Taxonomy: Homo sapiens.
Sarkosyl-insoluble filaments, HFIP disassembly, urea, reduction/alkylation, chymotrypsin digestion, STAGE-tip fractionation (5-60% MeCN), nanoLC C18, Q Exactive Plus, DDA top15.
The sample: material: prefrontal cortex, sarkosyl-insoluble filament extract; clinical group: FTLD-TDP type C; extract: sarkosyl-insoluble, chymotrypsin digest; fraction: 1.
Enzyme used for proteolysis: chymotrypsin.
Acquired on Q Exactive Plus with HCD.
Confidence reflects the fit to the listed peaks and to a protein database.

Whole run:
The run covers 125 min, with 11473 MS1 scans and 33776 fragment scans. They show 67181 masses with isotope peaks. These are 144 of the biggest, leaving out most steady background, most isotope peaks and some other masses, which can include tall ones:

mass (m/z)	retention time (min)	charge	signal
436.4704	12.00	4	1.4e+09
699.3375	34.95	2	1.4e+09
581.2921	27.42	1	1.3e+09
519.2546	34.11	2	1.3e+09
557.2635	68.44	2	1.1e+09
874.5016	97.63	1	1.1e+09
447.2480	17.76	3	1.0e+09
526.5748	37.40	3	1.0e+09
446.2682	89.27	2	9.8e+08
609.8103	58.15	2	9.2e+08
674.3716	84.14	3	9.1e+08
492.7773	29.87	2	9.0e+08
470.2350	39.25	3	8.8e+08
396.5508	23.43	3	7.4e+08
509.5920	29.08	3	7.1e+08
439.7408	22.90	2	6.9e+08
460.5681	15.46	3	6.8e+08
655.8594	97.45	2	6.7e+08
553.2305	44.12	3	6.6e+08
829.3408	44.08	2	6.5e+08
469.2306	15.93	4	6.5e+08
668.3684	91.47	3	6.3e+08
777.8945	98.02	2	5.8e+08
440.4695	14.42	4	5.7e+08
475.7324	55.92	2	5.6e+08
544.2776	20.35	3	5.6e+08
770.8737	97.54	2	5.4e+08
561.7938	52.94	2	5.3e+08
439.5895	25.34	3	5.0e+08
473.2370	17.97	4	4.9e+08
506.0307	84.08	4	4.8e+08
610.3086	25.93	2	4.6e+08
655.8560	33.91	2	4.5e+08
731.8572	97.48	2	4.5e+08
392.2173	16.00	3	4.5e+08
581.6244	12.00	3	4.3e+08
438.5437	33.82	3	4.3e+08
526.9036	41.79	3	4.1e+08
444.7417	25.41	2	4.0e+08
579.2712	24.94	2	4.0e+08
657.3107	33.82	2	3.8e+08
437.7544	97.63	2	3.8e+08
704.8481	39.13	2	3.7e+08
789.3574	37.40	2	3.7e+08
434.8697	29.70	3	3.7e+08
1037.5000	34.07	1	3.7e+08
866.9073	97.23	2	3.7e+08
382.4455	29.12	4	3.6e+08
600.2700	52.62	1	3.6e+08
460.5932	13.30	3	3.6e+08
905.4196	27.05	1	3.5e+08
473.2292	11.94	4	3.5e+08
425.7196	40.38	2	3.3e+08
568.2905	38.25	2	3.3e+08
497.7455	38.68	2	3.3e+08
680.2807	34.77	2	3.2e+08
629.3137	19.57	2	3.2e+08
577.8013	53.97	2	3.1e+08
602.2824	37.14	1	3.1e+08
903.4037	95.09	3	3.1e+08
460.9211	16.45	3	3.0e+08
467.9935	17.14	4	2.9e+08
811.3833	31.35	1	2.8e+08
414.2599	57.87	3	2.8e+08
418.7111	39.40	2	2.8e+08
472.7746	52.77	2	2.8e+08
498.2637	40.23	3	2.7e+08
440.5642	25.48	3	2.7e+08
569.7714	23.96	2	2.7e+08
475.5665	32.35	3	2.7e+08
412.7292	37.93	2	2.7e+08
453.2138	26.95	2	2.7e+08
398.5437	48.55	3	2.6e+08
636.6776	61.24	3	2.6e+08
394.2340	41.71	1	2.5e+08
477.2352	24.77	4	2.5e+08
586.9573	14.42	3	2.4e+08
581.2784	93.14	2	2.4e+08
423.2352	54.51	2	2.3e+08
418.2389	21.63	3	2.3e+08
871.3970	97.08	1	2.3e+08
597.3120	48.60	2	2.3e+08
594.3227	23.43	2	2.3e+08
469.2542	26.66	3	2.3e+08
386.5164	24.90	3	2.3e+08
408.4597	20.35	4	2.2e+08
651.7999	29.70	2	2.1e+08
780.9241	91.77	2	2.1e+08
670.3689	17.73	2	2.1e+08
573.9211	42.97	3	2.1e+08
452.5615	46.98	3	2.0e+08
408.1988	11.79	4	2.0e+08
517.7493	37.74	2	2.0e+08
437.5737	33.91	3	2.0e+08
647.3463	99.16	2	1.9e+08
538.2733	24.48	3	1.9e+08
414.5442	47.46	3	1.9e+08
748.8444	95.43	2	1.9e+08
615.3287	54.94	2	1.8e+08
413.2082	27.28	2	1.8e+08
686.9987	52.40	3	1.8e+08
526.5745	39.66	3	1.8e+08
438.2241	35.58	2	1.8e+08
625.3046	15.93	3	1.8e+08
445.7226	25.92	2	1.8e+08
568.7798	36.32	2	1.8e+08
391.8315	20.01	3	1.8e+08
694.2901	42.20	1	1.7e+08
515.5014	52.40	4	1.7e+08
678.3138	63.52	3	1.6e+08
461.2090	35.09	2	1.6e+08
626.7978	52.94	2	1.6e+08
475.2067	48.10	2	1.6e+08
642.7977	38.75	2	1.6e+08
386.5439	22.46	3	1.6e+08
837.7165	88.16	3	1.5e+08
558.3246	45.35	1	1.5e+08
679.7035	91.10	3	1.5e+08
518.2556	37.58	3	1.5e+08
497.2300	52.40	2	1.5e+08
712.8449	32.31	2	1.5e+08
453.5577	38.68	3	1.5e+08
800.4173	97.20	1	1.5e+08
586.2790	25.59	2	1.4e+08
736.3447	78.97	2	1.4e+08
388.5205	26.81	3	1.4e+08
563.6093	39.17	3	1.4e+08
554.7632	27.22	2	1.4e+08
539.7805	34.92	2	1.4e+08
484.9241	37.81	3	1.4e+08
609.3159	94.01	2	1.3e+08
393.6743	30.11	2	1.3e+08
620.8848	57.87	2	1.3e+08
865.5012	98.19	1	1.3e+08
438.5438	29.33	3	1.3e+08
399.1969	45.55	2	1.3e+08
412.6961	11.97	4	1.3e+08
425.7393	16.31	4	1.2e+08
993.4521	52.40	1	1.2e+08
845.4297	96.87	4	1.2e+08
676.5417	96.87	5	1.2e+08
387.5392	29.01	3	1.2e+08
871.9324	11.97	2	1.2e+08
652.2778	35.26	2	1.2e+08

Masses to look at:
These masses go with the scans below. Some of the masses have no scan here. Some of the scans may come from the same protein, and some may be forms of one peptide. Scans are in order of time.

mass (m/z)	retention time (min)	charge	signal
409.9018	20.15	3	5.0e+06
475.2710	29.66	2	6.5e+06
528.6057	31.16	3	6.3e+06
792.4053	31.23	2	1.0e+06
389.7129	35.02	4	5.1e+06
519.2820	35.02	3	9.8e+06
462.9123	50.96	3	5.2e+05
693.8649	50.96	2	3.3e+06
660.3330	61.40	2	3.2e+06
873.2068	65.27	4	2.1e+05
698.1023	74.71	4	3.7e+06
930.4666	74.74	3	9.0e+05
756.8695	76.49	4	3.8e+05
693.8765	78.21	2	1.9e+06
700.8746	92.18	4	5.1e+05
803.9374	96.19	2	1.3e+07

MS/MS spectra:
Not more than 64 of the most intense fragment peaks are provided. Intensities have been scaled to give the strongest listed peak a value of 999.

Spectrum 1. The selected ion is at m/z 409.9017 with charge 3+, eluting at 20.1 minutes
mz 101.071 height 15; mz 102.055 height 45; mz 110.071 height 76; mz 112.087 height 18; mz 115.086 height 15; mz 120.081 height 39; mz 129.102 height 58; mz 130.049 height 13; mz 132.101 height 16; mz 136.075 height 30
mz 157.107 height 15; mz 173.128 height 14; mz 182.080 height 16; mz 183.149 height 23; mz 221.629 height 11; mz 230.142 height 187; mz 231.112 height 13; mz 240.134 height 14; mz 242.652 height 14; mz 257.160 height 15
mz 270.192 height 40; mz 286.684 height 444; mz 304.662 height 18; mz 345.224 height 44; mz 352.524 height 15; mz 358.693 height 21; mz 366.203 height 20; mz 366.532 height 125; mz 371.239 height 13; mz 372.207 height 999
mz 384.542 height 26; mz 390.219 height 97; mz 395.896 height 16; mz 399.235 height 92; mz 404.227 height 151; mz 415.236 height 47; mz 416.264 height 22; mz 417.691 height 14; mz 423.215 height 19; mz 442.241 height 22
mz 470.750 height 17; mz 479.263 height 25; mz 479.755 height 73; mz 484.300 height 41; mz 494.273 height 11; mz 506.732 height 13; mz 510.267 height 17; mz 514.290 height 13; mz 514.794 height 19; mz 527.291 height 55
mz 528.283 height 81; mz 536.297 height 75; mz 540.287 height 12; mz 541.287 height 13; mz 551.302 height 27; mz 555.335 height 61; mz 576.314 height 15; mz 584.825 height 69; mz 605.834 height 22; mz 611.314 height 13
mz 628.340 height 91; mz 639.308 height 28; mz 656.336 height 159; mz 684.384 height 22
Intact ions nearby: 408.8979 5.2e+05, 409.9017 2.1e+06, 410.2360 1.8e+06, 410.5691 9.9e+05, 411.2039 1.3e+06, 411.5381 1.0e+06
Call: RLEQEARGRL (firm)
Protein: Major vault protein (MVP, Q14764)
Fragment matches:
mz 101.071 height 15 ann Imm-Q; mz 102.055 height 45 ann Imm-E; mz 110.071 height 76 ann n/a; mz 112.087 height 18 ann Imm-R-NH3; mz 115.086 height 15 ann n/a; mz 120.081 height 39 ann n/a; mz 129.102 height 58 ann n/a; mz 130.049 height 13 ann n/a; mz 132.101 height 16 ann y1; mz 136.075 height 30 ann n/a
mz 157.107 height 15 ann n/a; mz 173.128 height 14 ann n/a; mz 182.080 height 16 ann n/a; mz 183.149 height 23 ann n/a; mz 221.629 height 11 ann n/a; mz 230.142 height 187 ann n/a; mz 231.112 height 13 ann n/a; mz 240.134 height 14 ann n/a; mz 242.652 height 14 ann y4-NH3²⁺; mz 257.160 height 15 ann n/a
mz 270.192 height 40 ann b2; mz 286.684 height 444 ann y5²⁺; mz 304.662 height 18 ann n/a; mz 345.224 height 44 ann y3; mz 352.524 height 15 ann n/a; mz 358.693 height 21 ann n/a; mz 366.203 height 20 ann n/a; mz 366.532 height 125 ann n/a; mz 371.239 height 13 ann a3; mz 372.207 height 999 ann n/a
mz 384.542 height 26 ann n/a; mz 390.219 height 97 ann n/a; mz 395.896 height 16 ann n/a; mz 399.235 height 92 ann b3; mz 404.227 height 151 ann precursor-NH3³⁺; mz 415.236 height 47 ann y7²⁺; mz 416.264 height 22 ann n/a; mz 417.691 height 14 ann n/a; mz 423.215 height 19 ann n/a; mz 442.241 height 22 ann b7²⁺
mz 470.750 height 17 ann b8²⁺; mz 479.263 height 25 ann n/a; mz 479.755 height 73 ann y8²⁺; mz 484.300 height 41 ann y4-NH3; mz 494.273 height 11 ann n/a; mz 506.732 height 13 ann n/a; mz 510.267 height 17 ann b4-NH3; mz 514.290 height 13 ann n/a; mz 514.794 height 19 ann n/a; mz 527.291 height 55 ann b4
mz 528.283 height 81 ann n/a; mz 536.297 height 75 ann y9²⁺; mz 540.287 height 12 ann b9-NH3²⁺; mz 541.287 height 13 ann n/a; mz 551.302 height 27 ann n/a; mz 555.335 height 61 ann y5-NH3; mz 576.314 height 15 ann n/a; mz 584.825 height 69 ann n/a; mz 605.834 height 22 ann n/a; mz 611.314 height 13 ann n/a
mz 628.340 height 91 ann a5; mz 639.308 height 28 ann b5-NH3; mz 656.336 height 159 ann b5; mz 684.384 height 22 ann y6-NH3

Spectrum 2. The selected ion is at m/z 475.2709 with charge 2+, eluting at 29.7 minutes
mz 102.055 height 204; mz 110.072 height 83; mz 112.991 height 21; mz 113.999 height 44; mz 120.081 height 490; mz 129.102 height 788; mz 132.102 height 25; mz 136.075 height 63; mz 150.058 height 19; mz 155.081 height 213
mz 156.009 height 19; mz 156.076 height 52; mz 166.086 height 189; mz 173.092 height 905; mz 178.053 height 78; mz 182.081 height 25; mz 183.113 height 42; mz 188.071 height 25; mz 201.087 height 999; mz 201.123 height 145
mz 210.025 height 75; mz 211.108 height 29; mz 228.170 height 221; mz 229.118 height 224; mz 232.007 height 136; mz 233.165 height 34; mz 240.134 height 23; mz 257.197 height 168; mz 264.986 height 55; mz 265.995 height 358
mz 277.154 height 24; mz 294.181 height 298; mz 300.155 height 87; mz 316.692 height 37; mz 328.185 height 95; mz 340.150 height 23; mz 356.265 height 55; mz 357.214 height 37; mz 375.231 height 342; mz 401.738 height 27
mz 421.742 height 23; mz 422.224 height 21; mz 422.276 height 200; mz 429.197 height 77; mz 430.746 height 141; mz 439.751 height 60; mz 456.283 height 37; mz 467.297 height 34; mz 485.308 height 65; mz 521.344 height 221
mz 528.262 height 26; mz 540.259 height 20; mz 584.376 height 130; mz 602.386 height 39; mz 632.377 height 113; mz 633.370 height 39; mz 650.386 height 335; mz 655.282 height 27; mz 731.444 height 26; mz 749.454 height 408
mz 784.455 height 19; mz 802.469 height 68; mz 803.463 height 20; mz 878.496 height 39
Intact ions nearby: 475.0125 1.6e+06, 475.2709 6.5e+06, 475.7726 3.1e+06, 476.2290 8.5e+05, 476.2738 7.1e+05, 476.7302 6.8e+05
Call: AEVEVKKF (firm)
Protein: Major vault protein (MVP, Q14764)
Fragment matches:
mz 102.055 height 204 ann Imm-E; mz 110.072 height 83 ann n/a; mz 112.991 height 21 ann n/a; mz 113.999 height 44 ann n/a; mz 120.081 height 490 ann Imm-F; mz 129.102 height 788 ann n/a; mz 132.102 height 25 ann n/a; mz 136.075 height 63 ann n/a; mz 150.058 height 19 ann n/a; mz 155.081 height 213 ann n/a
mz 156.009 height 19 ann n/a; mz 156.076 height 52 ann n/a; mz 166.086 height 189 ann y1; mz 173.092 height 905 ann a2; mz 178.053 height 78 ann n/a; mz 182.081 height 25 ann n/a; mz 183.113 height 42 ann n/a; mz 188.071 height 25 ann n/a; mz 201.087 height 999 ann b2; mz 201.123 height 145 ann EV-CO internal
mz 210.025 height 75 ann n/a; mz 211.108 height 29 ann EV-H2O internal; mz 228.170 height 221 ann VK internal; mz 229.118 height 224 ann EV internal; mz 232.007 height 136 ann n/a; mz 233.165 height 34 ann n/a; mz 240.134 height 23 ann n/a; mz 257.197 height 168 ann KK internal; mz 264.986 height 55 ann n/a; mz 265.995 height 358 ann n/a
mz 277.154 height 24 ann y2-NH3; mz 294.181 height 298 ann y2; mz 300.155 height 87 ann b3; mz 316.692 height 37 ann y5-H2O²⁺; mz 328.185 height 95 ann VEV internal; mz 340.150 height 23 ann n/a; mz 356.265 height 55 ann VKK internal; mz 357.214 height 37 ann EVK internal; mz 375.231 height 342 ann y6²⁺; mz 401.738 height 27 ann n/a
mz 421.742 height 23 ann n/a; mz 422.224 height 21 ann n/a; mz 422.276 height 200 ann y3; mz 429.197 height 77 ann b4; mz 430.746 height 141 ann y7-H2O²⁺; mz 439.751 height 60 ann y7²⁺; mz 456.283 height 37 ann VEVK internal; mz 467.297 height 34 ann n/a; mz 485.308 height 65 ann EVKK internal; mz 521.344 height 221 ann y4
mz 528.262 height 26 ann b5; mz 540.259 height 20 ann n/a; mz 584.376 height 130 ann n/a; mz 602.386 height 39 ann n/a; mz 632.377 height 113 ann y5-H2O; mz 633.370 height 39 ann n/a; mz 650.386 height 335 ann y5; mz 655.282 height 27 ann n/a; mz 731.444 height 26 ann y6-H2O; mz 749.454 height 408 ann y6
mz 784.455 height 19 ann b7; mz 802.469 height 68 ann n/a; mz 803.463 height 20 ann n/a; mz 878.496 height 39 ann y7

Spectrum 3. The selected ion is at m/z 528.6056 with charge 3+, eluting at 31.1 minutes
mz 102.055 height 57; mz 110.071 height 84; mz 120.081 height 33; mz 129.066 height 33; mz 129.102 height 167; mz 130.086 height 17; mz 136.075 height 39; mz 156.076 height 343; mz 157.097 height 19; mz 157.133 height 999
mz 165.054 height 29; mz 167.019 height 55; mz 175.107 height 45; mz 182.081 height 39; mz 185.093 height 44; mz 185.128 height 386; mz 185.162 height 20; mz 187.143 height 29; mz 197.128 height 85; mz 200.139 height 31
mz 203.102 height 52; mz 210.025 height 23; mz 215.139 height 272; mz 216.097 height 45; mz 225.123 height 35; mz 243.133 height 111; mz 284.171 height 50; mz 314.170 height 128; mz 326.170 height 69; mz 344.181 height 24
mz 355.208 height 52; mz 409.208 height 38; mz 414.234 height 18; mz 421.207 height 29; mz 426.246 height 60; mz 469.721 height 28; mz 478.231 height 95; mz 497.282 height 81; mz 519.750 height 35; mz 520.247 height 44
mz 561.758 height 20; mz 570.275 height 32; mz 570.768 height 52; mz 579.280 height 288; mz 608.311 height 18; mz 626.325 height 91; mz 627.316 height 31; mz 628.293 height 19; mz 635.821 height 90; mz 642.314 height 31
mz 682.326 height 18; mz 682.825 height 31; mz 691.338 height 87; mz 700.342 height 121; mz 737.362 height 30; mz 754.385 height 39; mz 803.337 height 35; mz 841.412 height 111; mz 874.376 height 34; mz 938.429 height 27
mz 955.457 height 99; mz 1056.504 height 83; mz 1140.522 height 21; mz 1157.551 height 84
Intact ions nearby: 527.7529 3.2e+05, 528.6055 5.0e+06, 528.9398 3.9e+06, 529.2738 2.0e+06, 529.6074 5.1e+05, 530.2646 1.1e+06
Call: AIEITTNSQEAAAKH (firm)
Protein: Major vault protein (MVP, Q14764)
Fragment matches:
mz 102.055 height 57 ann Imm-E; mz 110.071 height 84 ann Imm-H; mz 120.081 height 33 ann n/a; mz 129.066 height 33 ann n/a; mz 129.102 height 167 ann n/a; mz 130.086 height 17 ann n/a; mz 136.075 height 39 ann n/a; mz 156.076 height 343 ann y1; mz 157.097 height 19 ann n/a; mz 157.133 height 999 ann a2
mz 165.054 height 29 ann n/a; mz 167.019 height 55 ann n/a; mz 175.107 height 45 ann TT-CO internal; mz 182.081 height 39 ann n/a; mz 185.093 height 44 ann TT-H2O internal; mz 185.128 height 386 ann b2; mz 185.162 height 20 ann n/a; mz 187.143 height 29 ann IT-CO internal; mz 197.128 height 85 ann IT-H2O internal; mz 200.139 height 31 ann AK internal
mz 203.102 height 52 ann TT internal; mz 210.025 height 23 ann n/a; mz 215.139 height 272 ann IT internal; mz 216.097 height 45 ann TN internal; mz 225.123 height 35 ann IE-H2O internal; mz 243.133 height 111 ann IE internal; mz 284.171 height 50 ann y2; mz 314.170 height 128 ann b3; mz 326.170 height 69 ann EIT-H2O internal; mz 344.181 height 24 ann EIT internal
mz 355.208 height 52 ann y3; mz 409.208 height 38 ann n/a; mz 414.234 height 18 ann n/a; mz 421.207 height 29 ann y8²⁺; mz 426.246 height 60 ann y4; mz 469.721 height 28 ann y9-NH3²⁺; mz 478.231 height 95 ann y9²⁺; mz 497.282 height 81 ann y5; mz 519.750 height 35 ann y10-H2O²⁺; mz 520.247 height 44 ann y10-NH3²⁺
mz 561.758 height 20 ann n/a; mz 570.275 height 32 ann y11-H2O²⁺; mz 570.768 height 52 ann y11-NH3²⁺; mz 579.280 height 288 ann y11²⁺; mz 608.311 height 18 ann y6-H2O; mz 626.325 height 91 ann y6; mz 627.316 height 31 ann n/a; mz 628.293 height 19 ann n/a; mz 635.821 height 90 ann y12²⁺; mz 642.314 height 31 ann n/a
mz 682.326 height 18 ann n/a; mz 682.825 height 31 ann n/a; mz 691.338 height 87 ann y13-H2O²⁺; mz 700.342 height 121 ann y13²⁺; mz 737.362 height 30 ann y7-NH3; mz 754.385 height 39 ann y7; mz 803.337 height 35 ann n/a; mz 841.412 height 111 ann y8; mz 874.376 height 34 ann n/a; mz 938.429 height 27 ann y9-NH3
mz 955.457 height 99 ann y9; mz 1056.504 height 83 ann y10; mz 1140.522 height 21 ann y11-NH3; mz 1157.551 height 84 ann y11

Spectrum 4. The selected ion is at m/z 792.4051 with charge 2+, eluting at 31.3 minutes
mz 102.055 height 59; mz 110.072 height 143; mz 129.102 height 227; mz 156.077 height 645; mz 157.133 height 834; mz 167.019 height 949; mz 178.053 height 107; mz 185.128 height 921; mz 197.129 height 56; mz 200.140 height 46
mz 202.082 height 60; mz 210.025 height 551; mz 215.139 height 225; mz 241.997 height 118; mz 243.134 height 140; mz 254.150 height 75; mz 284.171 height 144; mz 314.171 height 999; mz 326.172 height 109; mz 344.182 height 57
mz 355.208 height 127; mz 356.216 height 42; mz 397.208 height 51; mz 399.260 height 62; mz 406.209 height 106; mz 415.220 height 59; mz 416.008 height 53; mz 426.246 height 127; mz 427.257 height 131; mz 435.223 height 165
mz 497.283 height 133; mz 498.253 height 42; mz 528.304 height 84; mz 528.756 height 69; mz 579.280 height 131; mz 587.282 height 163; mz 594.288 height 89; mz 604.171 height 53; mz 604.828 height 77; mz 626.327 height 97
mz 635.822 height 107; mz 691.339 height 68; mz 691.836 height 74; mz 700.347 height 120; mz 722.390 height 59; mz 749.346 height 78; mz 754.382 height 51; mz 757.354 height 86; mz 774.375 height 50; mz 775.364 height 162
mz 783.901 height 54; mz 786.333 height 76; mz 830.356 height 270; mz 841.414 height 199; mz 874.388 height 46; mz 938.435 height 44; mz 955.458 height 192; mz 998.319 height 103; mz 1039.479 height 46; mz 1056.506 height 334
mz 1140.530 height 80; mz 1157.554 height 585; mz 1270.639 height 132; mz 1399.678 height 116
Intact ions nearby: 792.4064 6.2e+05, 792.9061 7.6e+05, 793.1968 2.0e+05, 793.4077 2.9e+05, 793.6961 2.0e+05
Same neutral mass as scan 3, at another charge and at about the same time. Shared peaks include that scan's y7, y8, y9, y10, y11, y11²⁺, y12²⁺ and y13²⁺.
Call: AIEITTNSQEAAAKH (firm)
Protein: Major vault protein (MVP, Q14764)
Fragment matches:
mz 102.055 height 59 ann Imm-E; mz 110.072 height 143 ann Imm-H; mz 129.102 height 227 ann n/a; mz 156.077 height 645 ann y1; mz 157.133 height 834 ann a2; mz 167.019 height 949 ann n/a; mz 178.053 height 107 ann n/a; mz 185.128 height 921 ann b2; mz 197.129 height 56 ann IT-H2O internal; mz 200.140 height 46 ann AK internal
mz 202.082 height 60 ann NS internal; mz 210.025 height 551 ann n/a; mz 215.139 height 225 ann IT internal; mz 241.997 height 118 ann n/a; mz 243.134 height 140 ann IE internal; mz 254.150 height 75 ann n/a; mz 284.171 height 144 ann y2; mz 314.171 height 999 ann b3; mz 326.172 height 109 ann EIT-H2O internal; mz 344.182 height 57 ann EIT internal
mz 355.208 height 127 ann y3; mz 356.216 height 42 ann IEI internal; mz 397.208 height 51 ann n/a; mz 399.260 height 62 ann a4; mz 406.209 height 106 ann n/a; mz 415.220 height 59 ann n/a; mz 416.008 height 53 ann n/a; mz 426.246 height 127 ann y4; mz 427.257 height 131 ann b4; mz 435.223 height 165 ann n/a
mz 497.283 height 133 ann y5; mz 498.253 height 42 ann n/a; mz 528.304 height 84 ann b5; mz 528.756 height 69 ann y10²⁺; mz 579.280 height 131 ann y11²⁺; mz 587.282 height 163 ann n/a; mz 594.288 height 89 ann n/a; mz 604.171 height 53 ann n/a; mz 604.828 height 77 ann n/a; mz 626.327 height 97 ann y6
mz 635.822 height 107 ann y12²⁺; mz 691.339 height 68 ann y13-H2O²⁺; mz 691.836 height 74 ann y13-NH3²⁺; mz 700.347 height 120 ann y13²⁺; mz 722.390 height 59 ann n/a; mz 749.346 height 78 ann n/a; mz 754.382 height 51 ann y7; mz 757.354 height 86 ann n/a; mz 774.375 height 50 ann n/a; mz 775.364 height 162 ann n/a
mz 783.901 height 54 ann n/a; mz 786.333 height 76 ann n/a; mz 830.356 height 270 ann n/a; mz 841.414 height 199 ann y8; mz 874.388 height 46 ann n/a; mz 938.435 height 44 ann y9-NH3; mz 955.458 height 192 ann y9; mz 998.319 height 103 ann n/a; mz 1039.479 height 46 ann y10-NH3; mz 1056.506 height 334 ann y10
mz 1140.530 height 80 ann y11-NH3; mz 1157.554 height 585 ann y11; mz 1270.639 height 132 ann y12; mz 1399.678 height 116 ann y13

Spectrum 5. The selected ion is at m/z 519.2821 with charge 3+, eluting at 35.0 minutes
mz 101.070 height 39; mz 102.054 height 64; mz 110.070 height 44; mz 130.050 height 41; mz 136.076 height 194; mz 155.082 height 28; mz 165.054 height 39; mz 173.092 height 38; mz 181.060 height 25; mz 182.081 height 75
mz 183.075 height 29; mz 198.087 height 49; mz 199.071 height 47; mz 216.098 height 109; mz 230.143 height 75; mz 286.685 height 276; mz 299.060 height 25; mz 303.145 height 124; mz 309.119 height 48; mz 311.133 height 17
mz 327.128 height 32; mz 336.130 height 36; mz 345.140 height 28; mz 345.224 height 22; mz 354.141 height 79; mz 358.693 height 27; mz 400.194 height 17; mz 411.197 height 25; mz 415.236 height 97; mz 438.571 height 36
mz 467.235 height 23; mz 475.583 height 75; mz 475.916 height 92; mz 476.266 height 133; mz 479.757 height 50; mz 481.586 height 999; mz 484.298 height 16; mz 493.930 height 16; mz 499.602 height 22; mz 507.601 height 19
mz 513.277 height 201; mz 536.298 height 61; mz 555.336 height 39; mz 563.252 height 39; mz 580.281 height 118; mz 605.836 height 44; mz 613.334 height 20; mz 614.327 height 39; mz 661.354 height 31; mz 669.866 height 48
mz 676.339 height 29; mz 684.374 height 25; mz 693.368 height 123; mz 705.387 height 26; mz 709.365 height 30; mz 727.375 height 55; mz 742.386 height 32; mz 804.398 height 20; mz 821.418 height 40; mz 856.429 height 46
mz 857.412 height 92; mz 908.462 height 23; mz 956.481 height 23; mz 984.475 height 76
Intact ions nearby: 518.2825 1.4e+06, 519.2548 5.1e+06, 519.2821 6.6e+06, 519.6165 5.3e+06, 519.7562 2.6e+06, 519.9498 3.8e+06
Relative to scan 1, the neutral mass is about 328.14 Da heavier. The peaks in common include that scan's y3, y5²⁺, y7²⁺, y8²⁺ and y9²⁺. Moved by the same mass: that scan's b3 to 727.375 (b6 here), b5 to 984.475 (b8 here).
Call: EAQRLEQEARGRL (good)
Protein: Major vault protein (MVP, Q14764)
Fragment matches:
mz 101.070 height 39 ann Imm-Q; mz 102.054 height 64 ann a1; mz 110.070 height 44 ann n/a; mz 130.050 height 41 ann n/a; mz 136.076 height 194 ann n/a; mz 155.082 height 28 ann n/a; mz 165.054 height 39 ann n/a; mz 173.092 height 38 ann a2; mz 181.060 height 25 ann n/a; mz 182.081 height 75 ann n/a
mz 183.075 height 29 ann b2-H2O; mz 198.087 height 49 ann n/a; mz 199.071 height 47 ann n/a; mz 216.098 height 109 ann n/a; mz 230.143 height 75 ann n/a; mz 286.685 height 276 ann y5²⁺; mz 299.060 height 25 ann n/a; mz 303.145 height 124 ann n/a; mz 309.119 height 48 ann n/a; mz 311.133 height 17 ann b3-H2O
mz 327.128 height 32 ann n/a; mz 336.130 height 36 ann n/a; mz 345.140 height 28 ann n/a; mz 345.224 height 22 ann y3; mz 354.141 height 79 ann n/a; mz 358.693 height 27 ann n/a; mz 400.194 height 17 ann n/a; mz 411.197 height 25 ann n/a; mz 415.236 height 97 ann y7²⁺; mz 438.571 height 36 ann n/a
mz 467.235 height 23 ann b4-H2O; mz 475.583 height 75 ann n/a; mz 475.916 height 92 ann n/a; mz 476.266 height 133 ann y12³⁺; mz 479.757 height 50 ann y8²⁺; mz 481.586 height 999 ann n/a; mz 484.298 height 16 ann y4-NH3; mz 493.930 height 16 ann n/a; mz 499.602 height 22 ann n/a; mz 507.601 height 19 ann n/a
mz 513.277 height 201 ann precursor-H2O³⁺; mz 536.298 height 61 ann y9²⁺; mz 555.336 height 39 ann y5-NH3; mz 563.252 height 39 ann n/a; mz 580.281 height 118 ann n/a; mz 605.836 height 44 ann y10-NH3²⁺; mz 613.334 height 20 ann n/a; mz 614.327 height 39 ann n/a; mz 661.354 height 31 ann n/a; mz 669.866 height 48 ann y11-NH3²⁺
mz 676.339 height 29 ann n/a; mz 684.374 height 25 ann y6-NH3; mz 693.368 height 123 ann n/a; mz 705.387 height 26 ann y12-NH3²⁺; mz 709.365 height 30 ann b6-H2O; mz 727.375 height 55 ann b6; mz 742.386 height 32 ann n/a; mz 804.398 height 20 ann n/a; mz 821.418 height 40 ann n/a; mz 856.429 height 46 ann n/a
mz 857.412 height 92 ann n/a; mz 908.462 height 23 ann n/a; mz 956.481 height 23 ann a8; mz 984.475 height 76 ann b8

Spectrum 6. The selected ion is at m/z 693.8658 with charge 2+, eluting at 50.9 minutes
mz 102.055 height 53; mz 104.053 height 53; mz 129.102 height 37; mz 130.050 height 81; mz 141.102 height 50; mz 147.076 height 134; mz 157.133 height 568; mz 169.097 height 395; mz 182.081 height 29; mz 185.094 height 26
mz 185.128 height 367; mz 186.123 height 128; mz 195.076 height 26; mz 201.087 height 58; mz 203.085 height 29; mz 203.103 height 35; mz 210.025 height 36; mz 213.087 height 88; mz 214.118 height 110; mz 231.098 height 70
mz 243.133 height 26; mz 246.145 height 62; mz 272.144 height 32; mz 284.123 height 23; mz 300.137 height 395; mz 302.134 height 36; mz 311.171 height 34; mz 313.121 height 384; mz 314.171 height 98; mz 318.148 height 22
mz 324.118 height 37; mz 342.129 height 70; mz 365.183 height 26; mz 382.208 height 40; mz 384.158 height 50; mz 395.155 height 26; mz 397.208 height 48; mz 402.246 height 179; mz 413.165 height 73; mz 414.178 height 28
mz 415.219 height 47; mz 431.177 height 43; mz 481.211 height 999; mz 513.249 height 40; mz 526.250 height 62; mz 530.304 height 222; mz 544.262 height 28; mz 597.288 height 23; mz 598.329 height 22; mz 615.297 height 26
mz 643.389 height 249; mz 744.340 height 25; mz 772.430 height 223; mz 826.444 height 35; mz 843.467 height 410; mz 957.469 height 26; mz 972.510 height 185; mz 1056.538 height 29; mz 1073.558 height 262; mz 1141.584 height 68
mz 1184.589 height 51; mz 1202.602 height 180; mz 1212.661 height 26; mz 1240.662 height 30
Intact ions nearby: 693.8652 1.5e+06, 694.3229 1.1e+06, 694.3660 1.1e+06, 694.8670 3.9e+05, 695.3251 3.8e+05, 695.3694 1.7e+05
Call: AIETEAELQRVQ (firm)
Protein: Major vault protein (MVP, Q14764)
Fragment matches:
mz 102.055 height 53 ann Imm-E; mz 104.053 height 53 ann n/a; mz 129.102 height 37 ann n/a; mz 130.050 height 81 ann y1-NH3; mz 141.102 height 50 ann n/a; mz 147.076 height 134 ann y1; mz 157.133 height 568 ann a2; mz 169.097 height 395 ann n/a; mz 182.081 height 29 ann n/a; mz 185.094 height 26 ann n/a
mz 185.128 height 367 ann b2; mz 186.123 height 128 ann n/a; mz 195.076 height 26 ann n/a; mz 201.087 height 58 ann EA internal; mz 203.085 height 29 ann n/a; mz 203.103 height 35 ann ET-CO internal; mz 210.025 height 36 ann n/a; mz 213.087 height 88 ann ET-H2O internal; mz 214.118 height 110 ann n/a; mz 231.098 height 70 ann ET internal
mz 243.133 height 26 ann IE internal; mz 246.145 height 62 ann y2; mz 272.144 height 32 ann n/a; mz 284.123 height 23 ann TEA-H2O internal; mz 300.137 height 395 ann n/a; mz 302.134 height 36 ann TEA internal; mz 311.171 height 34 ann n/a; mz 313.121 height 384 ann n/a; mz 314.171 height 98 ann b3; mz 318.148 height 22 ann n/a
mz 324.118 height 37 ann n/a; mz 342.129 height 70 ann n/a; mz 365.183 height 26 ann n/a; mz 382.208 height 40 ann n/a; mz 384.158 height 50 ann n/a; mz 395.155 height 26 ann n/a; mz 397.208 height 48 ann b4-H2O; mz 402.246 height 179 ann y3; mz 413.165 height 73 ann n/a; mz 414.178 height 28 ann n/a
mz 415.219 height 47 ann b4; mz 431.177 height 43 ann ETEA internal; mz 481.211 height 999 ann n/a; mz 513.249 height 40 ann n/a; mz 526.250 height 62 ann b5-H2O; mz 530.304 height 222 ann y4; mz 544.262 height 28 ann b5; mz 597.288 height 23 ann b6-H2O; mz 598.329 height 22 ann n/a; mz 615.297 height 26 ann b6
mz 643.389 height 249 ann y5; mz 744.340 height 25 ann b7; mz 772.430 height 223 ann y6; mz 826.444 height 35 ann y7-NH3; mz 843.467 height 410 ann y7; mz 957.469 height 26 ann n/a; mz 972.510 height 185 ann y8; mz 1056.538 height 29 ann y9-NH3; mz 1073.558 height 262 ann y9; mz 1141.584 height 68 ann b10
mz 1184.589 height 51 ann y10-H2O; mz 1202.602 height 180 ann y10; mz 1212.661 height 26 ann a11; mz 1240.662 height 30 ann b11

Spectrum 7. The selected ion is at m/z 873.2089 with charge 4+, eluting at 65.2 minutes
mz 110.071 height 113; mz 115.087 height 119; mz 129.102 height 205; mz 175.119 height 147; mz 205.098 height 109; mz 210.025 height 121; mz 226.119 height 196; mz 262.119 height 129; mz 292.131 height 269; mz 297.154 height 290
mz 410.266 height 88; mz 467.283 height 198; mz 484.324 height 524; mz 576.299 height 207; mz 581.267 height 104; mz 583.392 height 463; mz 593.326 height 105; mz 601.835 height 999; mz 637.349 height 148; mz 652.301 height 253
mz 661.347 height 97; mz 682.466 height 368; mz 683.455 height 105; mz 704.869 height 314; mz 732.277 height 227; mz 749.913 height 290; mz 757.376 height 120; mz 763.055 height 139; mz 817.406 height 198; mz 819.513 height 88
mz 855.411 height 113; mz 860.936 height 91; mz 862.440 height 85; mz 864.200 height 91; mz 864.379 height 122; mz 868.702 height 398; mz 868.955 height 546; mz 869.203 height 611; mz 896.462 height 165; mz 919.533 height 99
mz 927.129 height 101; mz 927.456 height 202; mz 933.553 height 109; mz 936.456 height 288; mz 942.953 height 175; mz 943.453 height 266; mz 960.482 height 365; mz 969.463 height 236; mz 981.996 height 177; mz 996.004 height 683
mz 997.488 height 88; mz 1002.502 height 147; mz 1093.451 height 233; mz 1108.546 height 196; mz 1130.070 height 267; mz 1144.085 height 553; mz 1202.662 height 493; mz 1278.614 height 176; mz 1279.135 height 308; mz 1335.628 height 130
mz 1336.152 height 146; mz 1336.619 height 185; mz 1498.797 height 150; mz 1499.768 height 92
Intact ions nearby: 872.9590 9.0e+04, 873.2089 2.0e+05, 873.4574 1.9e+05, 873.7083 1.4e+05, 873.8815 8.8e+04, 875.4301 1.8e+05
Call: GRRVASGPSPGEGISPQSAQAPQAPGDNHVVPVLR at M+1 (good)
Protein: Major vault protein (MVP, Q14764)
Fragment matches:
mz 110.071 height 113 ann Imm-H; mz 115.087 height 119 ann n/a; mz 129.102 height 205 ann n/a; mz 175.119 height 147 ann y1; mz 205.098 height 109 ann n/a; mz 210.025 height 121 ann n/a; mz 226.119 height 196 ann PQ internal; mz 262.119 height 129 ann n/a; mz 292.131 height 269 ann n/a; mz 297.154 height 290 ann QAP internal
mz 410.266 height 88 ann y7²⁺; mz 467.283 height 198 ann y8²⁺; mz 484.324 height 524 ann y4; mz 576.299 height 207 ann b12²⁺; mz 581.267 height 104 ann n/a; mz 583.392 height 463 ann y5; mz 593.326 height 105 ann y11-NH3²⁺; mz 601.835 height 999 ann y11²⁺; mz 637.349 height 148 ann y12²⁺; mz 652.301 height 253 ann n/a
mz 661.347 height 97 ann b14²⁺; mz 682.466 height 368 ann y6; mz 683.455 height 105 ann n/a; mz 704.869 height 314 ann b15²⁺; mz 732.277 height 227 ann n/a; mz 749.913 height 290 ann y14²⁺; mz 757.376 height 120 ann n/a; mz 763.055 height 139 ann b24³⁺; mz 817.406 height 198 ann n/a; mz 819.513 height 88 ann y7
mz 855.411 height 113 ann n/a; mz 860.936 height 91 ann b18²⁺; mz 862.440 height 85 ann n/a; mz 864.200 height 91 ann n/a; mz 864.379 height 122 ann n/a; mz 868.702 height 398 ann precursor-NH3⁴⁺; mz 868.955 height 546 ann precursor-NH3⁴⁺ isotope; mz 869.203 height 611 ann precursor-NH3⁴⁺ 2nd isotope; mz 896.462 height 165 ann b19²⁺; mz 919.533 height 99 ann n/a
mz 927.129 height 101 ann n/a; mz 927.456 height 202 ann n/a; mz 933.553 height 109 ann y8; mz 936.456 height 288 ann b29³⁺; mz 942.953 height 175 ann n/a; mz 943.453 height 266 ann n/a; mz 960.482 height 365 ann b20²⁺; mz 969.463 height 236 ann b30³⁺; mz 981.996 height 177 ann n/a; mz 996.004 height 683 ann b21²⁺
mz 997.488 height 88 ann n/a; mz 1002.502 height 147 ann b31³⁺; mz 1093.451 height 233 ann n/a; mz 1108.546 height 196 ann b23²⁺; mz 1130.070 height 267 ann n/a; mz 1144.085 height 553 ann b24²⁺; mz 1202.662 height 493 ann y11; mz 1278.614 height 176 ann b27²⁺; mz 1279.135 height 308 ann n/a; mz 1335.628 height 130 ann b28²⁺
mz 1336.152 height 146 ann n/a; mz 1336.619 height 185 ann n/a; mz 1498.797 height 150 ann y14; mz 1499.768 height 92 ann n/a

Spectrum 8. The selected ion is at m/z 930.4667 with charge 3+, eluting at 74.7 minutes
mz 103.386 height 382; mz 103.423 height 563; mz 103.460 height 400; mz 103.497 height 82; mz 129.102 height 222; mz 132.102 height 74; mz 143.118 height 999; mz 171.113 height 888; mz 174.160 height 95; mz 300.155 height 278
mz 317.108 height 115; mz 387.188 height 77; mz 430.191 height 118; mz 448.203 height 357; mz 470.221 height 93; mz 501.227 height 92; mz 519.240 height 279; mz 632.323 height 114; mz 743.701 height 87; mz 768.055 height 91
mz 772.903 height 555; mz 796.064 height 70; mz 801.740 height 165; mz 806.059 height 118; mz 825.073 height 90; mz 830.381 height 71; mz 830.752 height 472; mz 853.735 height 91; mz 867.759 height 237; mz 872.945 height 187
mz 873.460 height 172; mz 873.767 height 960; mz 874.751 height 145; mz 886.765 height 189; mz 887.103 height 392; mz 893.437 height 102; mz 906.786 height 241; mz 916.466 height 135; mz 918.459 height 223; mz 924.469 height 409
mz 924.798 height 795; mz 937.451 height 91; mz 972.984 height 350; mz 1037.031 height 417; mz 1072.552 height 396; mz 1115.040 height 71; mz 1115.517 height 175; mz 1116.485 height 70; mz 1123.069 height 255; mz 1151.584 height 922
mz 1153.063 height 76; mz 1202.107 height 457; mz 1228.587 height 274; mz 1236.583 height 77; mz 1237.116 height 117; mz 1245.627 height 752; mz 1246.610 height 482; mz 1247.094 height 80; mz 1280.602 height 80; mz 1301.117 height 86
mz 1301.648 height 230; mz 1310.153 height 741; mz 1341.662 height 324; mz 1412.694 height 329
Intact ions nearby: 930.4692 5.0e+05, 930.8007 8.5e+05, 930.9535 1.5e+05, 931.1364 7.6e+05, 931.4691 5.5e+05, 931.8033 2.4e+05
Call: AVESTGTAKAEAESRAEAARIEGEGSVL (firm)
Protein: Major vault protein (MVP, Q14764)
Fragment matches:
mz 103.386 height 382 ann n/a; mz 103.423 height 563 ann n/a; mz 103.460 height 400 ann n/a; mz 103.497 height 82 ann n/a; mz 129.102 height 222 ann n/a; mz 132.102 height 74 ann y1; mz 143.118 height 999 ann a2; mz 171.113 height 888 ann b2; mz 174.160 height 95 ann n/a; mz 300.155 height 278 ann b3
mz 317.108 height 115 ann n/a; mz 387.188 height 77 ann b4; mz 430.191 height 118 ann n/a; mz 448.203 height 357 ann n/a; mz 470.221 height 93 ann b5-H2O; mz 501.227 height 92 ann n/a; mz 519.240 height 279 ann n/a; mz 632.323 height 114 ann n/a; mz 743.701 height 87 ann n/a; mz 768.055 height 91 ann n/a
mz 772.903 height 555 ann y15²⁺; mz 796.064 height 70 ann n/a; mz 801.740 height 165 ann n/a; mz 806.059 height 118 ann n/a; mz 825.073 height 90 ann n/a; mz 830.381 height 71 ann n/a; mz 830.752 height 472 ann y25³⁺; mz 853.735 height 91 ann n/a; mz 867.759 height 237 ann n/a; mz 872.945 height 187 ann y17²⁺
mz 873.460 height 172 ann n/a; mz 873.767 height 960 ann y26³⁺; mz 874.751 height 145 ann n/a; mz 886.765 height 189 ann n/a; mz 887.103 height 392 ann n/a; mz 893.437 height 102 ann n/a; mz 906.786 height 241 ann y27³⁺; mz 916.466 height 135 ann b10; mz 918.459 height 223 ann n/a; mz 924.469 height 409 ann precursor-H2O³⁺
mz 924.798 height 795 ann precursor-NH3³⁺; mz 937.451 height 91 ann n/a; mz 972.984 height 350 ann y19²⁺; mz 1037.031 height 417 ann y20²⁺; mz 1072.552 height 396 ann y21²⁺; mz 1115.040 height 71 ann n/a; mz 1115.517 height 175 ann n/a; mz 1116.485 height 70 ann n/a; mz 1123.069 height 255 ann y22²⁺; mz 1151.584 height 922 ann y23²⁺
mz 1153.063 height 76 ann n/a; mz 1202.107 height 457 ann y24²⁺; mz 1228.587 height 274 ann n/a; mz 1236.583 height 77 ann n/a; mz 1237.116 height 117 ann y25-NH3²⁺; mz 1245.627 height 752 ann y25²⁺; mz 1246.610 height 482 ann n/a; mz 1247.094 height 80 ann n/a; mz 1280.602 height 80 ann n/a; mz 1301.117 height 86 ann n/a
mz 1301.648 height 230 ann n/a; mz 1310.153 height 741 ann y26²⁺; mz 1341.662 height 324 ann n/a; mz 1412.694 height 329 ann n/a

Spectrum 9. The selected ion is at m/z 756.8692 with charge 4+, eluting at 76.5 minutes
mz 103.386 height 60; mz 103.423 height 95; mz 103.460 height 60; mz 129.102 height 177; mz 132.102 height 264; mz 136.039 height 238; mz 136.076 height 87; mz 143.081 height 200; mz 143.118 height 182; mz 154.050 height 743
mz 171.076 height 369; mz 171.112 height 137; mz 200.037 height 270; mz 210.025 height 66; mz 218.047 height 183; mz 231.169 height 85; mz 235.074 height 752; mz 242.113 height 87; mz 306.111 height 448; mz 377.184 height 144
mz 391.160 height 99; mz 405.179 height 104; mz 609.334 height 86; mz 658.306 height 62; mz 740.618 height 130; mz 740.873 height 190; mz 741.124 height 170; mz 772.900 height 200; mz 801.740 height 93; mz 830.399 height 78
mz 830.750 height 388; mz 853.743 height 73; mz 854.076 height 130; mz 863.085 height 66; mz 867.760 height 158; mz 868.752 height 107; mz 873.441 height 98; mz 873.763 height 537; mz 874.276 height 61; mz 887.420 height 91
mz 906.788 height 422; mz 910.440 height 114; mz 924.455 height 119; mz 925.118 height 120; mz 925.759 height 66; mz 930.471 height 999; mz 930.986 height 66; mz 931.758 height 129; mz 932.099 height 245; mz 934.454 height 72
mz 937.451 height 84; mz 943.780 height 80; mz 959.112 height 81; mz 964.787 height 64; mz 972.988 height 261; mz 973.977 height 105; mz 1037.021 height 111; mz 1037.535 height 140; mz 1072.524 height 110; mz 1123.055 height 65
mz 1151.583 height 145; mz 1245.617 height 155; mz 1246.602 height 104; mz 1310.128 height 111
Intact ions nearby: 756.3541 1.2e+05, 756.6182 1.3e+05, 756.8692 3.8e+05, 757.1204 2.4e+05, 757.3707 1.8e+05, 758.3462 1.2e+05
Call: SM[Oxidation]AVESTGTAKAEAESRAEAARIEGEGSVL at M+1 (good)
Protein: Major vault protein (MVP, Q14764)
Fragment matches:
mz 103.386 height 60 ann n/a; mz 103.423 height 95 ann n/a; mz 103.460 height 60 ann n/a; mz 129.102 height 177 ann n/a; mz 132.102 height 264 ann y1; mz 136.039 height 238 ann n/a; mz 136.076 height 87 ann n/a; mz 143.081 height 200 ann AA internal; mz 143.118 height 182 ann AV-CO internal; mz 154.050 height 743 ann n/a
mz 171.076 height 369 ann b2-CH4SO; mz 171.112 height 137 ann AV internal; mz 200.037 height 270 ann n/a; mz 210.025 height 66 ann n/a; mz 218.047 height 183 ann n/a; mz 231.169 height 85 ann y2; mz 235.074 height 752 ann b2; mz 242.113 height 87 ann b3-CH4SO; mz 306.111 height 448 ann b3; mz 377.184 height 144 ann a4
mz 391.160 height 99 ann n/a; mz 405.179 height 104 ann b4; mz 609.334 height 86 ann n/a; mz 658.306 height 62 ann b7-CH4SO; mz 740.618 height 130 ann precursor-CH4SO⁴⁺; mz 740.873 height 190 ann precursor-CH4SO⁴⁺ isotope; mz 741.124 height 170 ann precursor-CH4SO⁴⁺ 2nd isotope; mz 772.900 height 200 ann y15²⁺; mz 801.740 height 93 ann y24³⁺; mz 830.399 height 78 ann n/a
mz 830.750 height 388 ann y25³⁺; mz 853.743 height 73 ann n/a; mz 854.076 height 130 ann n/a; mz 863.085 height 66 ann n/a; mz 867.760 height 158 ann n/a; mz 868.752 height 107 ann n/a; mz 873.441 height 98 ann n/a; mz 873.763 height 537 ann y26³⁺; mz 874.276 height 61 ann n/a; mz 887.420 height 91 ann n/a
mz 906.788 height 422 ann y27³⁺; mz 910.440 height 114 ann n/a; mz 924.455 height 119 ann n/a; mz 925.118 height 120 ann n/a; mz 925.759 height 66 ann n/a; mz 930.471 height 999 ann y28³⁺; mz 930.986 height 66 ann n/a; mz 931.758 height 129 ann b28³⁺; mz 932.099 height 245 ann b28³⁺ isotope; mz 934.454 height 72 ann n/a
mz 937.451 height 84 ann y18²⁺; mz 943.780 height 80 ann n/a; mz 959.112 height 81 ann n/a; mz 964.787 height 64 ann b29³⁺; mz 972.988 height 261 ann y19²⁺; mz 973.977 height 105 ann n/a; mz 1037.021 height 111 ann y20²⁺; mz 1037.535 height 140 ann n/a; mz 1072.524 height 110 ann n/a; mz 1123.055 height 65 ann y22²⁺
mz 1151.583 height 145 ann y23²⁺; mz 1245.617 height 155 ann y25²⁺; mz 1246.602 height 104 ann n/a; mz 1310.128 height 111 ann y26²⁺

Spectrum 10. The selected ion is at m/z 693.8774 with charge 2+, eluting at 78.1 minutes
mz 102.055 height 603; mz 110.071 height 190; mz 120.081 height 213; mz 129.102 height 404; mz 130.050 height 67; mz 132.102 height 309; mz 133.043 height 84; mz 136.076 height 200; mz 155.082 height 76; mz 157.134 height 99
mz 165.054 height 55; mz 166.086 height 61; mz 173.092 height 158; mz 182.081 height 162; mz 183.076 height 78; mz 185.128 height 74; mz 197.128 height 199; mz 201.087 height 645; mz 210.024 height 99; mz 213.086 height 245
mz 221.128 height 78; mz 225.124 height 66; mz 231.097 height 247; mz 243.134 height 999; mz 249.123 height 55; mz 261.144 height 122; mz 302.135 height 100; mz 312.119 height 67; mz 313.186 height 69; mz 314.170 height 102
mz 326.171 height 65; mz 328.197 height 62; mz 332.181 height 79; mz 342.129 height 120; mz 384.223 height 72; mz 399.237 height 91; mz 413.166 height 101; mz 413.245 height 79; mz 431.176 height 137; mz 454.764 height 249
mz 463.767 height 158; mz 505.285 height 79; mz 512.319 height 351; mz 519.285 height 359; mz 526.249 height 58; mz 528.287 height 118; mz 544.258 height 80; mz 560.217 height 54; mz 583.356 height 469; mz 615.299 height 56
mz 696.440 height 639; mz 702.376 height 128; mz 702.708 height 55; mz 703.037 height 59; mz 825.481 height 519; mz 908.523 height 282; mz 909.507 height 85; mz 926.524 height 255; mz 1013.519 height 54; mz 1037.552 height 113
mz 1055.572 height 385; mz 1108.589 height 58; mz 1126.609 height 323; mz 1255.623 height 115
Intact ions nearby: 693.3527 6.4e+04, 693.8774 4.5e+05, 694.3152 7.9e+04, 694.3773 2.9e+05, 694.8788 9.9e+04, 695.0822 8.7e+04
Call: KAQALAIETEAEL (firm)
Protein: Major vault protein (MVP, Q14764)
Fragment matches:
mz 102.055 height 603 ann Imm-E; mz 110.071 height 190 ann n/a; mz 120.081 height 213 ann n/a; mz 129.102 height 404 ann n/a; mz 130.050 height 67 ann n/a; mz 132.102 height 309 ann y1; mz 133.043 height 84 ann n/a; mz 136.076 height 200 ann n/a; mz 155.082 height 76 ann n/a; mz 157.134 height 99 ann AL-CO internal
mz 165.054 height 55 ann n/a; mz 166.086 height 61 ann n/a; mz 173.092 height 158 ann EA-CO internal; mz 182.081 height 162 ann n/a; mz 183.076 height 78 ann EA-H2O internal; mz 185.128 height 74 ann AL internal; mz 197.128 height 199 ann n/a; mz 201.087 height 645 ann EA internal; mz 210.024 height 99 ann n/a; mz 213.086 height 245 ann ET-H2O internal
mz 221.128 height 78 ann n/a; mz 225.124 height 66 ann n/a; mz 231.097 height 247 ann ET internal; mz 243.134 height 999 ann y2-H2O; mz 249.123 height 55 ann n/a; mz 261.144 height 122 ann y2; mz 302.135 height 100 ann TEA internal; mz 312.119 height 67 ann n/a; mz 313.186 height 69 ann QAL internal; mz 314.170 height 102 ann y3-H2O
mz 326.171 height 65 ann n/a; mz 328.197 height 62 ann b3; mz 332.181 height 79 ann y3; mz 342.129 height 120 ann n/a; mz 384.223 height 72 ann AQAL internal; mz 399.237 height 91 ann b4; mz 413.166 height 101 ann n/a; mz 413.245 height 79 ann b8²⁺; mz 431.176 height 137 ann ETEA internal; mz 454.764 height 249 ann b9-H2O²⁺
mz 463.767 height 158 ann b9²⁺; mz 505.285 height 79 ann n/a; mz 512.319 height 351 ann b5; mz 519.285 height 359 ann b10-H2O²⁺; mz 526.249 height 58 ann n/a; mz 528.287 height 118 ann b10²⁺; mz 544.258 height 80 ann y5-H2O; mz 560.217 height 54 ann n/a; mz 583.356 height 469 ann b6; mz 615.299 height 56 ann n/a
mz 696.440 height 639 ann b7; mz 702.376 height 128 ann n/a; mz 702.708 height 55 ann n/a; mz 703.037 height 59 ann n/a; mz 825.481 height 519 ann b8; mz 908.523 height 282 ann b9-H2O; mz 909.507 height 85 ann b9-NH3; mz 926.524 height 255 ann b9; mz 1013.519 height 54 ann n/a; mz 1037.552 height 113 ann b10-H2O
mz 1055.572 height 385 ann b10; mz 1108.589 height 58 ann b11-H2O; mz 1126.609 height 323 ann b11; mz 1255.623 height 115 ann n/a

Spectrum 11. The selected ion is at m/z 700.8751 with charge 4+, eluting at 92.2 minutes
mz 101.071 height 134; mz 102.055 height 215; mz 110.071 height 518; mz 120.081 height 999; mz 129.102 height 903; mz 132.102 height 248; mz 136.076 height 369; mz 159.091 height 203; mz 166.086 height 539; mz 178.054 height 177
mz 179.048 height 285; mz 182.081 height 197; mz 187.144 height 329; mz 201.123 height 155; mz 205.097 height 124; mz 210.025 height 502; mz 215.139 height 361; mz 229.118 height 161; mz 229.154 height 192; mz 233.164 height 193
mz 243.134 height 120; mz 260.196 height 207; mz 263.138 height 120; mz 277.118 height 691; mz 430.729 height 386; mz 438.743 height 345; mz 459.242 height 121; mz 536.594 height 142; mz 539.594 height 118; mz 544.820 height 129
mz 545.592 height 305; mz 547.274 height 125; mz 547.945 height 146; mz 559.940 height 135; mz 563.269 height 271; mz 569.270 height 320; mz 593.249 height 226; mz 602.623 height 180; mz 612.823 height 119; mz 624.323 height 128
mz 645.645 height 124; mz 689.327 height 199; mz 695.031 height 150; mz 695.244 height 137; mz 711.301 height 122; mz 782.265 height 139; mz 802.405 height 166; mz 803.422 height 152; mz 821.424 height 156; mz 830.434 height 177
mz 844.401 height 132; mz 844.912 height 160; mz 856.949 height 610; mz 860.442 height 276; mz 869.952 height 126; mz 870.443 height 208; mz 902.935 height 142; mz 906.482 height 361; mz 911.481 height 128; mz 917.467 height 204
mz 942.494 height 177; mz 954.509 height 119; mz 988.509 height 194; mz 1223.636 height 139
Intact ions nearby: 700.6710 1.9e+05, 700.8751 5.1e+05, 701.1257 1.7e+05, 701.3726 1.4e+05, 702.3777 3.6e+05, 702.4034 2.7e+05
Call: KQMTEAIGPSTIRDLAVAGPEM[Oxidation]QVKL at M+1 (good)
Protein: Major vault protein (MVP, Q14764)
Fragment matches:
mz 101.071 height 134 ann Imm-Q; mz 102.055 height 215 ann Imm-E; mz 110.071 height 518 ann n/a; mz 120.081 height 999 ann b2-H2O²⁺; mz 129.102 height 903 ann n/a; mz 132.102 height 248 ann y1; mz 136.076 height 369 ann n/a; mz 159.091 height 203 ann n/a; mz 166.086 height 539 ann n/a; mz 178.054 height 177 ann n/a
mz 179.048 height 285 ann n/a; mz 182.081 height 197 ann n/a; mz 187.144 height 329 ann n/a; mz 201.123 height 155 ann n/a; mz 205.097 height 124 ann n/a; mz 210.025 height 502 ann n/a; mz 215.139 height 361 ann n/a; mz 229.118 height 161 ann n/a; mz 229.154 height 192 ann n/a; mz 233.164 height 193 ann n/a
mz 243.134 height 120 ann n/a; mz 260.196 height 207 ann y2; mz 263.138 height 120 ann n/a; mz 277.118 height 691 ann n/a; mz 430.729 height 386 ann y7²⁺; mz 438.743 height 345 ann n/a; mz 459.242 height 121 ann y8²⁺; mz 536.594 height 142 ann n/a; mz 539.594 height 118 ann n/a; mz 544.820 height 129 ann n/a
mz 545.592 height 305 ann n/a; mz 547.274 height 125 ann n/a; mz 547.945 height 146 ann n/a; mz 559.940 height 135 ann n/a; mz 563.269 height 271 ann n/a; mz 569.270 height 320 ann n/a; mz 593.249 height 226 ann n/a; mz 602.623 height 180 ann n/a; mz 612.823 height 119 ann n/a; mz 624.323 height 128 ann n/a
mz 645.645 height 124 ann n/a; mz 689.327 height 199 ann b6; mz 695.031 height 150 ann n/a; mz 695.244 height 137 ann n/a; mz 711.301 height 122 ann n/a; mz 782.265 height 139 ann n/a; mz 802.405 height 166 ann b7; mz 803.422 height 152 ann n/a; mz 821.424 height 156 ann b15²⁺; mz 830.434 height 177 ann n/a
mz 844.401 height 132 ann n/a; mz 844.912 height 160 ann n/a; mz 856.949 height 610 ann b16²⁺; mz 860.442 height 276 ann y7; mz 869.952 height 126 ann n/a; mz 870.443 height 208 ann n/a; mz 902.935 height 142 ann n/a; mz 906.482 height 361 ann b17²⁺; mz 911.481 height 128 ann n/a; mz 917.467 height 204 ann y8
mz 942.494 height 177 ann n/a; mz 954.509 height 119 ann n/a; mz 988.509 height 194 ann y9; mz 1223.636 height 139 ann n/a

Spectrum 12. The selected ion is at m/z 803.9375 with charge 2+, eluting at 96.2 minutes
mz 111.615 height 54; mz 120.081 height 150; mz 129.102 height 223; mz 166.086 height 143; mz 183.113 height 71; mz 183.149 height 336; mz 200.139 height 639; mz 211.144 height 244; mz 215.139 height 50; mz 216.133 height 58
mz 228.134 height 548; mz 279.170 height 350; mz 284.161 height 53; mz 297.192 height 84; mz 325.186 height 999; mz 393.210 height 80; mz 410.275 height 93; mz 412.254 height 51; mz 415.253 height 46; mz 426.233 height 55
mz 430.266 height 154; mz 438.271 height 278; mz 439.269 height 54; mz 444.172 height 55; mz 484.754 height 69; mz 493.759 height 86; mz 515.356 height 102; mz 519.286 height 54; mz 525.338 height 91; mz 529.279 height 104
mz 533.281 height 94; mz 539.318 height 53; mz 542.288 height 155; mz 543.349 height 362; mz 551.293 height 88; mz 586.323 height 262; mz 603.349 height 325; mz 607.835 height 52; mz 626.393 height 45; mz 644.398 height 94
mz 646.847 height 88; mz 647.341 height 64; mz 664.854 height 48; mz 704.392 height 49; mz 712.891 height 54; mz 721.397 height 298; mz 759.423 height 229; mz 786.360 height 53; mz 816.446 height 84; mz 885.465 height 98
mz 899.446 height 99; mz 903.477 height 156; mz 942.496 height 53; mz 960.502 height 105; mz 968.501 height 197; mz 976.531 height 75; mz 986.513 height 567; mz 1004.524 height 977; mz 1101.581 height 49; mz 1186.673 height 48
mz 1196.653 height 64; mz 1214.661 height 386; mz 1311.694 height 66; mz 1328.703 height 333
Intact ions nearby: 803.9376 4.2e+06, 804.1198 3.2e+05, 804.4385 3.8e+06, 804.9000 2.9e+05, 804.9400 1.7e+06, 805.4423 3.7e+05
Call: KSTLITDGSTPINLF (firm)
Protein: Major vault protein (MVP, Q14764)
Fragment matches:
mz 111.615 height 54 ann n/a; mz 120.081 height 150 ann Imm-F; mz 129.102 height 223 ann n/a; mz 166.086 height 143 ann y1; mz 183.113 height 71 ann n/a; mz 183.149 height 336 ann PI-CO internal; mz 200.139 height 639 ann IN-CO internal; mz 211.144 height 244 ann PI internal; mz 215.139 height 50 ann TL internal; mz 216.133 height 58 ann b2
mz 228.134 height 548 ann IN internal; mz 279.170 height 350 ann y2; mz 284.161 height 53 ann n/a; mz 297.192 height 84 ann n/a; mz 325.186 height 999 ann PIN internal; mz 393.210 height 80 ann y3; mz 410.275 height 93 ann n/a; mz 412.254 height 51 ann b4-H2O; mz 415.253 height 46 ann STLI internal; mz 426.233 height 55 ann TPIN internal
mz 430.266 height 154 ann b4; mz 438.271 height 278 ann PINL internal; mz 439.269 height 54 ann n/a; mz 444.172 height 55 ann n/a; mz 484.754 height 69 ann n/a; mz 493.759 height 86 ann b10-H2O²⁺; mz 515.356 height 102 ann a5; mz 519.286 height 54 ann n/a; mz 525.338 height 91 ann b5-H2O; mz 529.279 height 104 ann n/a
mz 533.281 height 94 ann n/a; mz 539.318 height 53 ann n/a; mz 542.288 height 155 ann b11-H2O²⁺; mz 543.349 height 362 ann b5; mz 551.293 height 88 ann b11²⁺; mz 586.323 height 262 ann y5-NH3; mz 603.349 height 325 ann y5; mz 607.835 height 52 ann b12²⁺; mz 626.393 height 45 ann b6-H2O; mz 644.398 height 94 ann b6
mz 646.847 height 88 ann n/a; mz 647.341 height 64 ann n/a; mz 664.854 height 48 ann b13²⁺; mz 704.392 height 49 ann y6; mz 712.891 height 54 ann n/a; mz 721.397 height 298 ann b14²⁺; mz 759.423 height 229 ann b7; mz 786.360 height 53 ann n/a; mz 816.446 height 84 ann b8; mz 885.465 height 98 ann b9-H2O
mz 899.446 height 99 ann n/a; mz 903.477 height 156 ann b9; mz 942.496 height 53 ann n/a; mz 960.502 height 105 ann n/a; mz 968.501 height 197 ann n/a; mz 976.531 height 75 ann a10; mz 986.513 height 567 ann b10-H2O; mz 1004.524 height 977 ann b10; mz 1101.581 height 49 ann b11; mz 1186.673 height 48 ann a12
mz 1196.653 height 64 ann b12-H2O; mz 1214.661 height 386 ann b12; mz 1311.694 height 66 ann n/a; mz 1328.703 height 333 ann b13

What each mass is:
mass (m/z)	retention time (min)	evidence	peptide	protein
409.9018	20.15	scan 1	RLEQEARGRL	MVP
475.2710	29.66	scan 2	AEVEVKKF	MVP
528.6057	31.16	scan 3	AIEITTNSQEAAAKH	MVP
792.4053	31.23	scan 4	AIEITTNSQEAAAKH	MVP
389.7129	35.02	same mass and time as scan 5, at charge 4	EAQRLEQEARGRL	MVP
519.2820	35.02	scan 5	EAQRLEQEARGRL	MVP
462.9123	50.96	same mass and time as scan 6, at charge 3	AIETEAELQRVQ	MVP
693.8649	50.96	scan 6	AIETEAELQRVQ	MVP
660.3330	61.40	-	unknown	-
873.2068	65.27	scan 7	GRRVASGPSPGEGISPQSAQAPQAPGDNHVVPVLR at M+1	MVP
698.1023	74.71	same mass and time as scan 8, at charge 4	AVESTGTAKAEAESRAEAARIEGEGSVL	MVP
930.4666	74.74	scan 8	AVESTGTAKAEAESRAEAARIEGEGSVL	MVP
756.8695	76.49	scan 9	SM[Oxidation]AVESTGTAKAEAESRAEAARIEGEGSVL at M+1	MVP
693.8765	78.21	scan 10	KAQALAIETEAEL	MVP
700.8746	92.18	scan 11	KQMTEAIGPSTIRDLAVAGPEM[Oxidation]QVKL at M+1	MVP
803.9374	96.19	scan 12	KSTLITDGSTPINLF	MVP

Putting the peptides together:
- Scans 1, 2, 3, 4, 5, 6, 7, 8, 9, 10, 11 and 12: 11 peptides of Major vault protein (MVP, Q14764). These scans cover residues 661-688, 713-742, 747-763, 788-821, 828-842 and 859-893 of its 893 residues.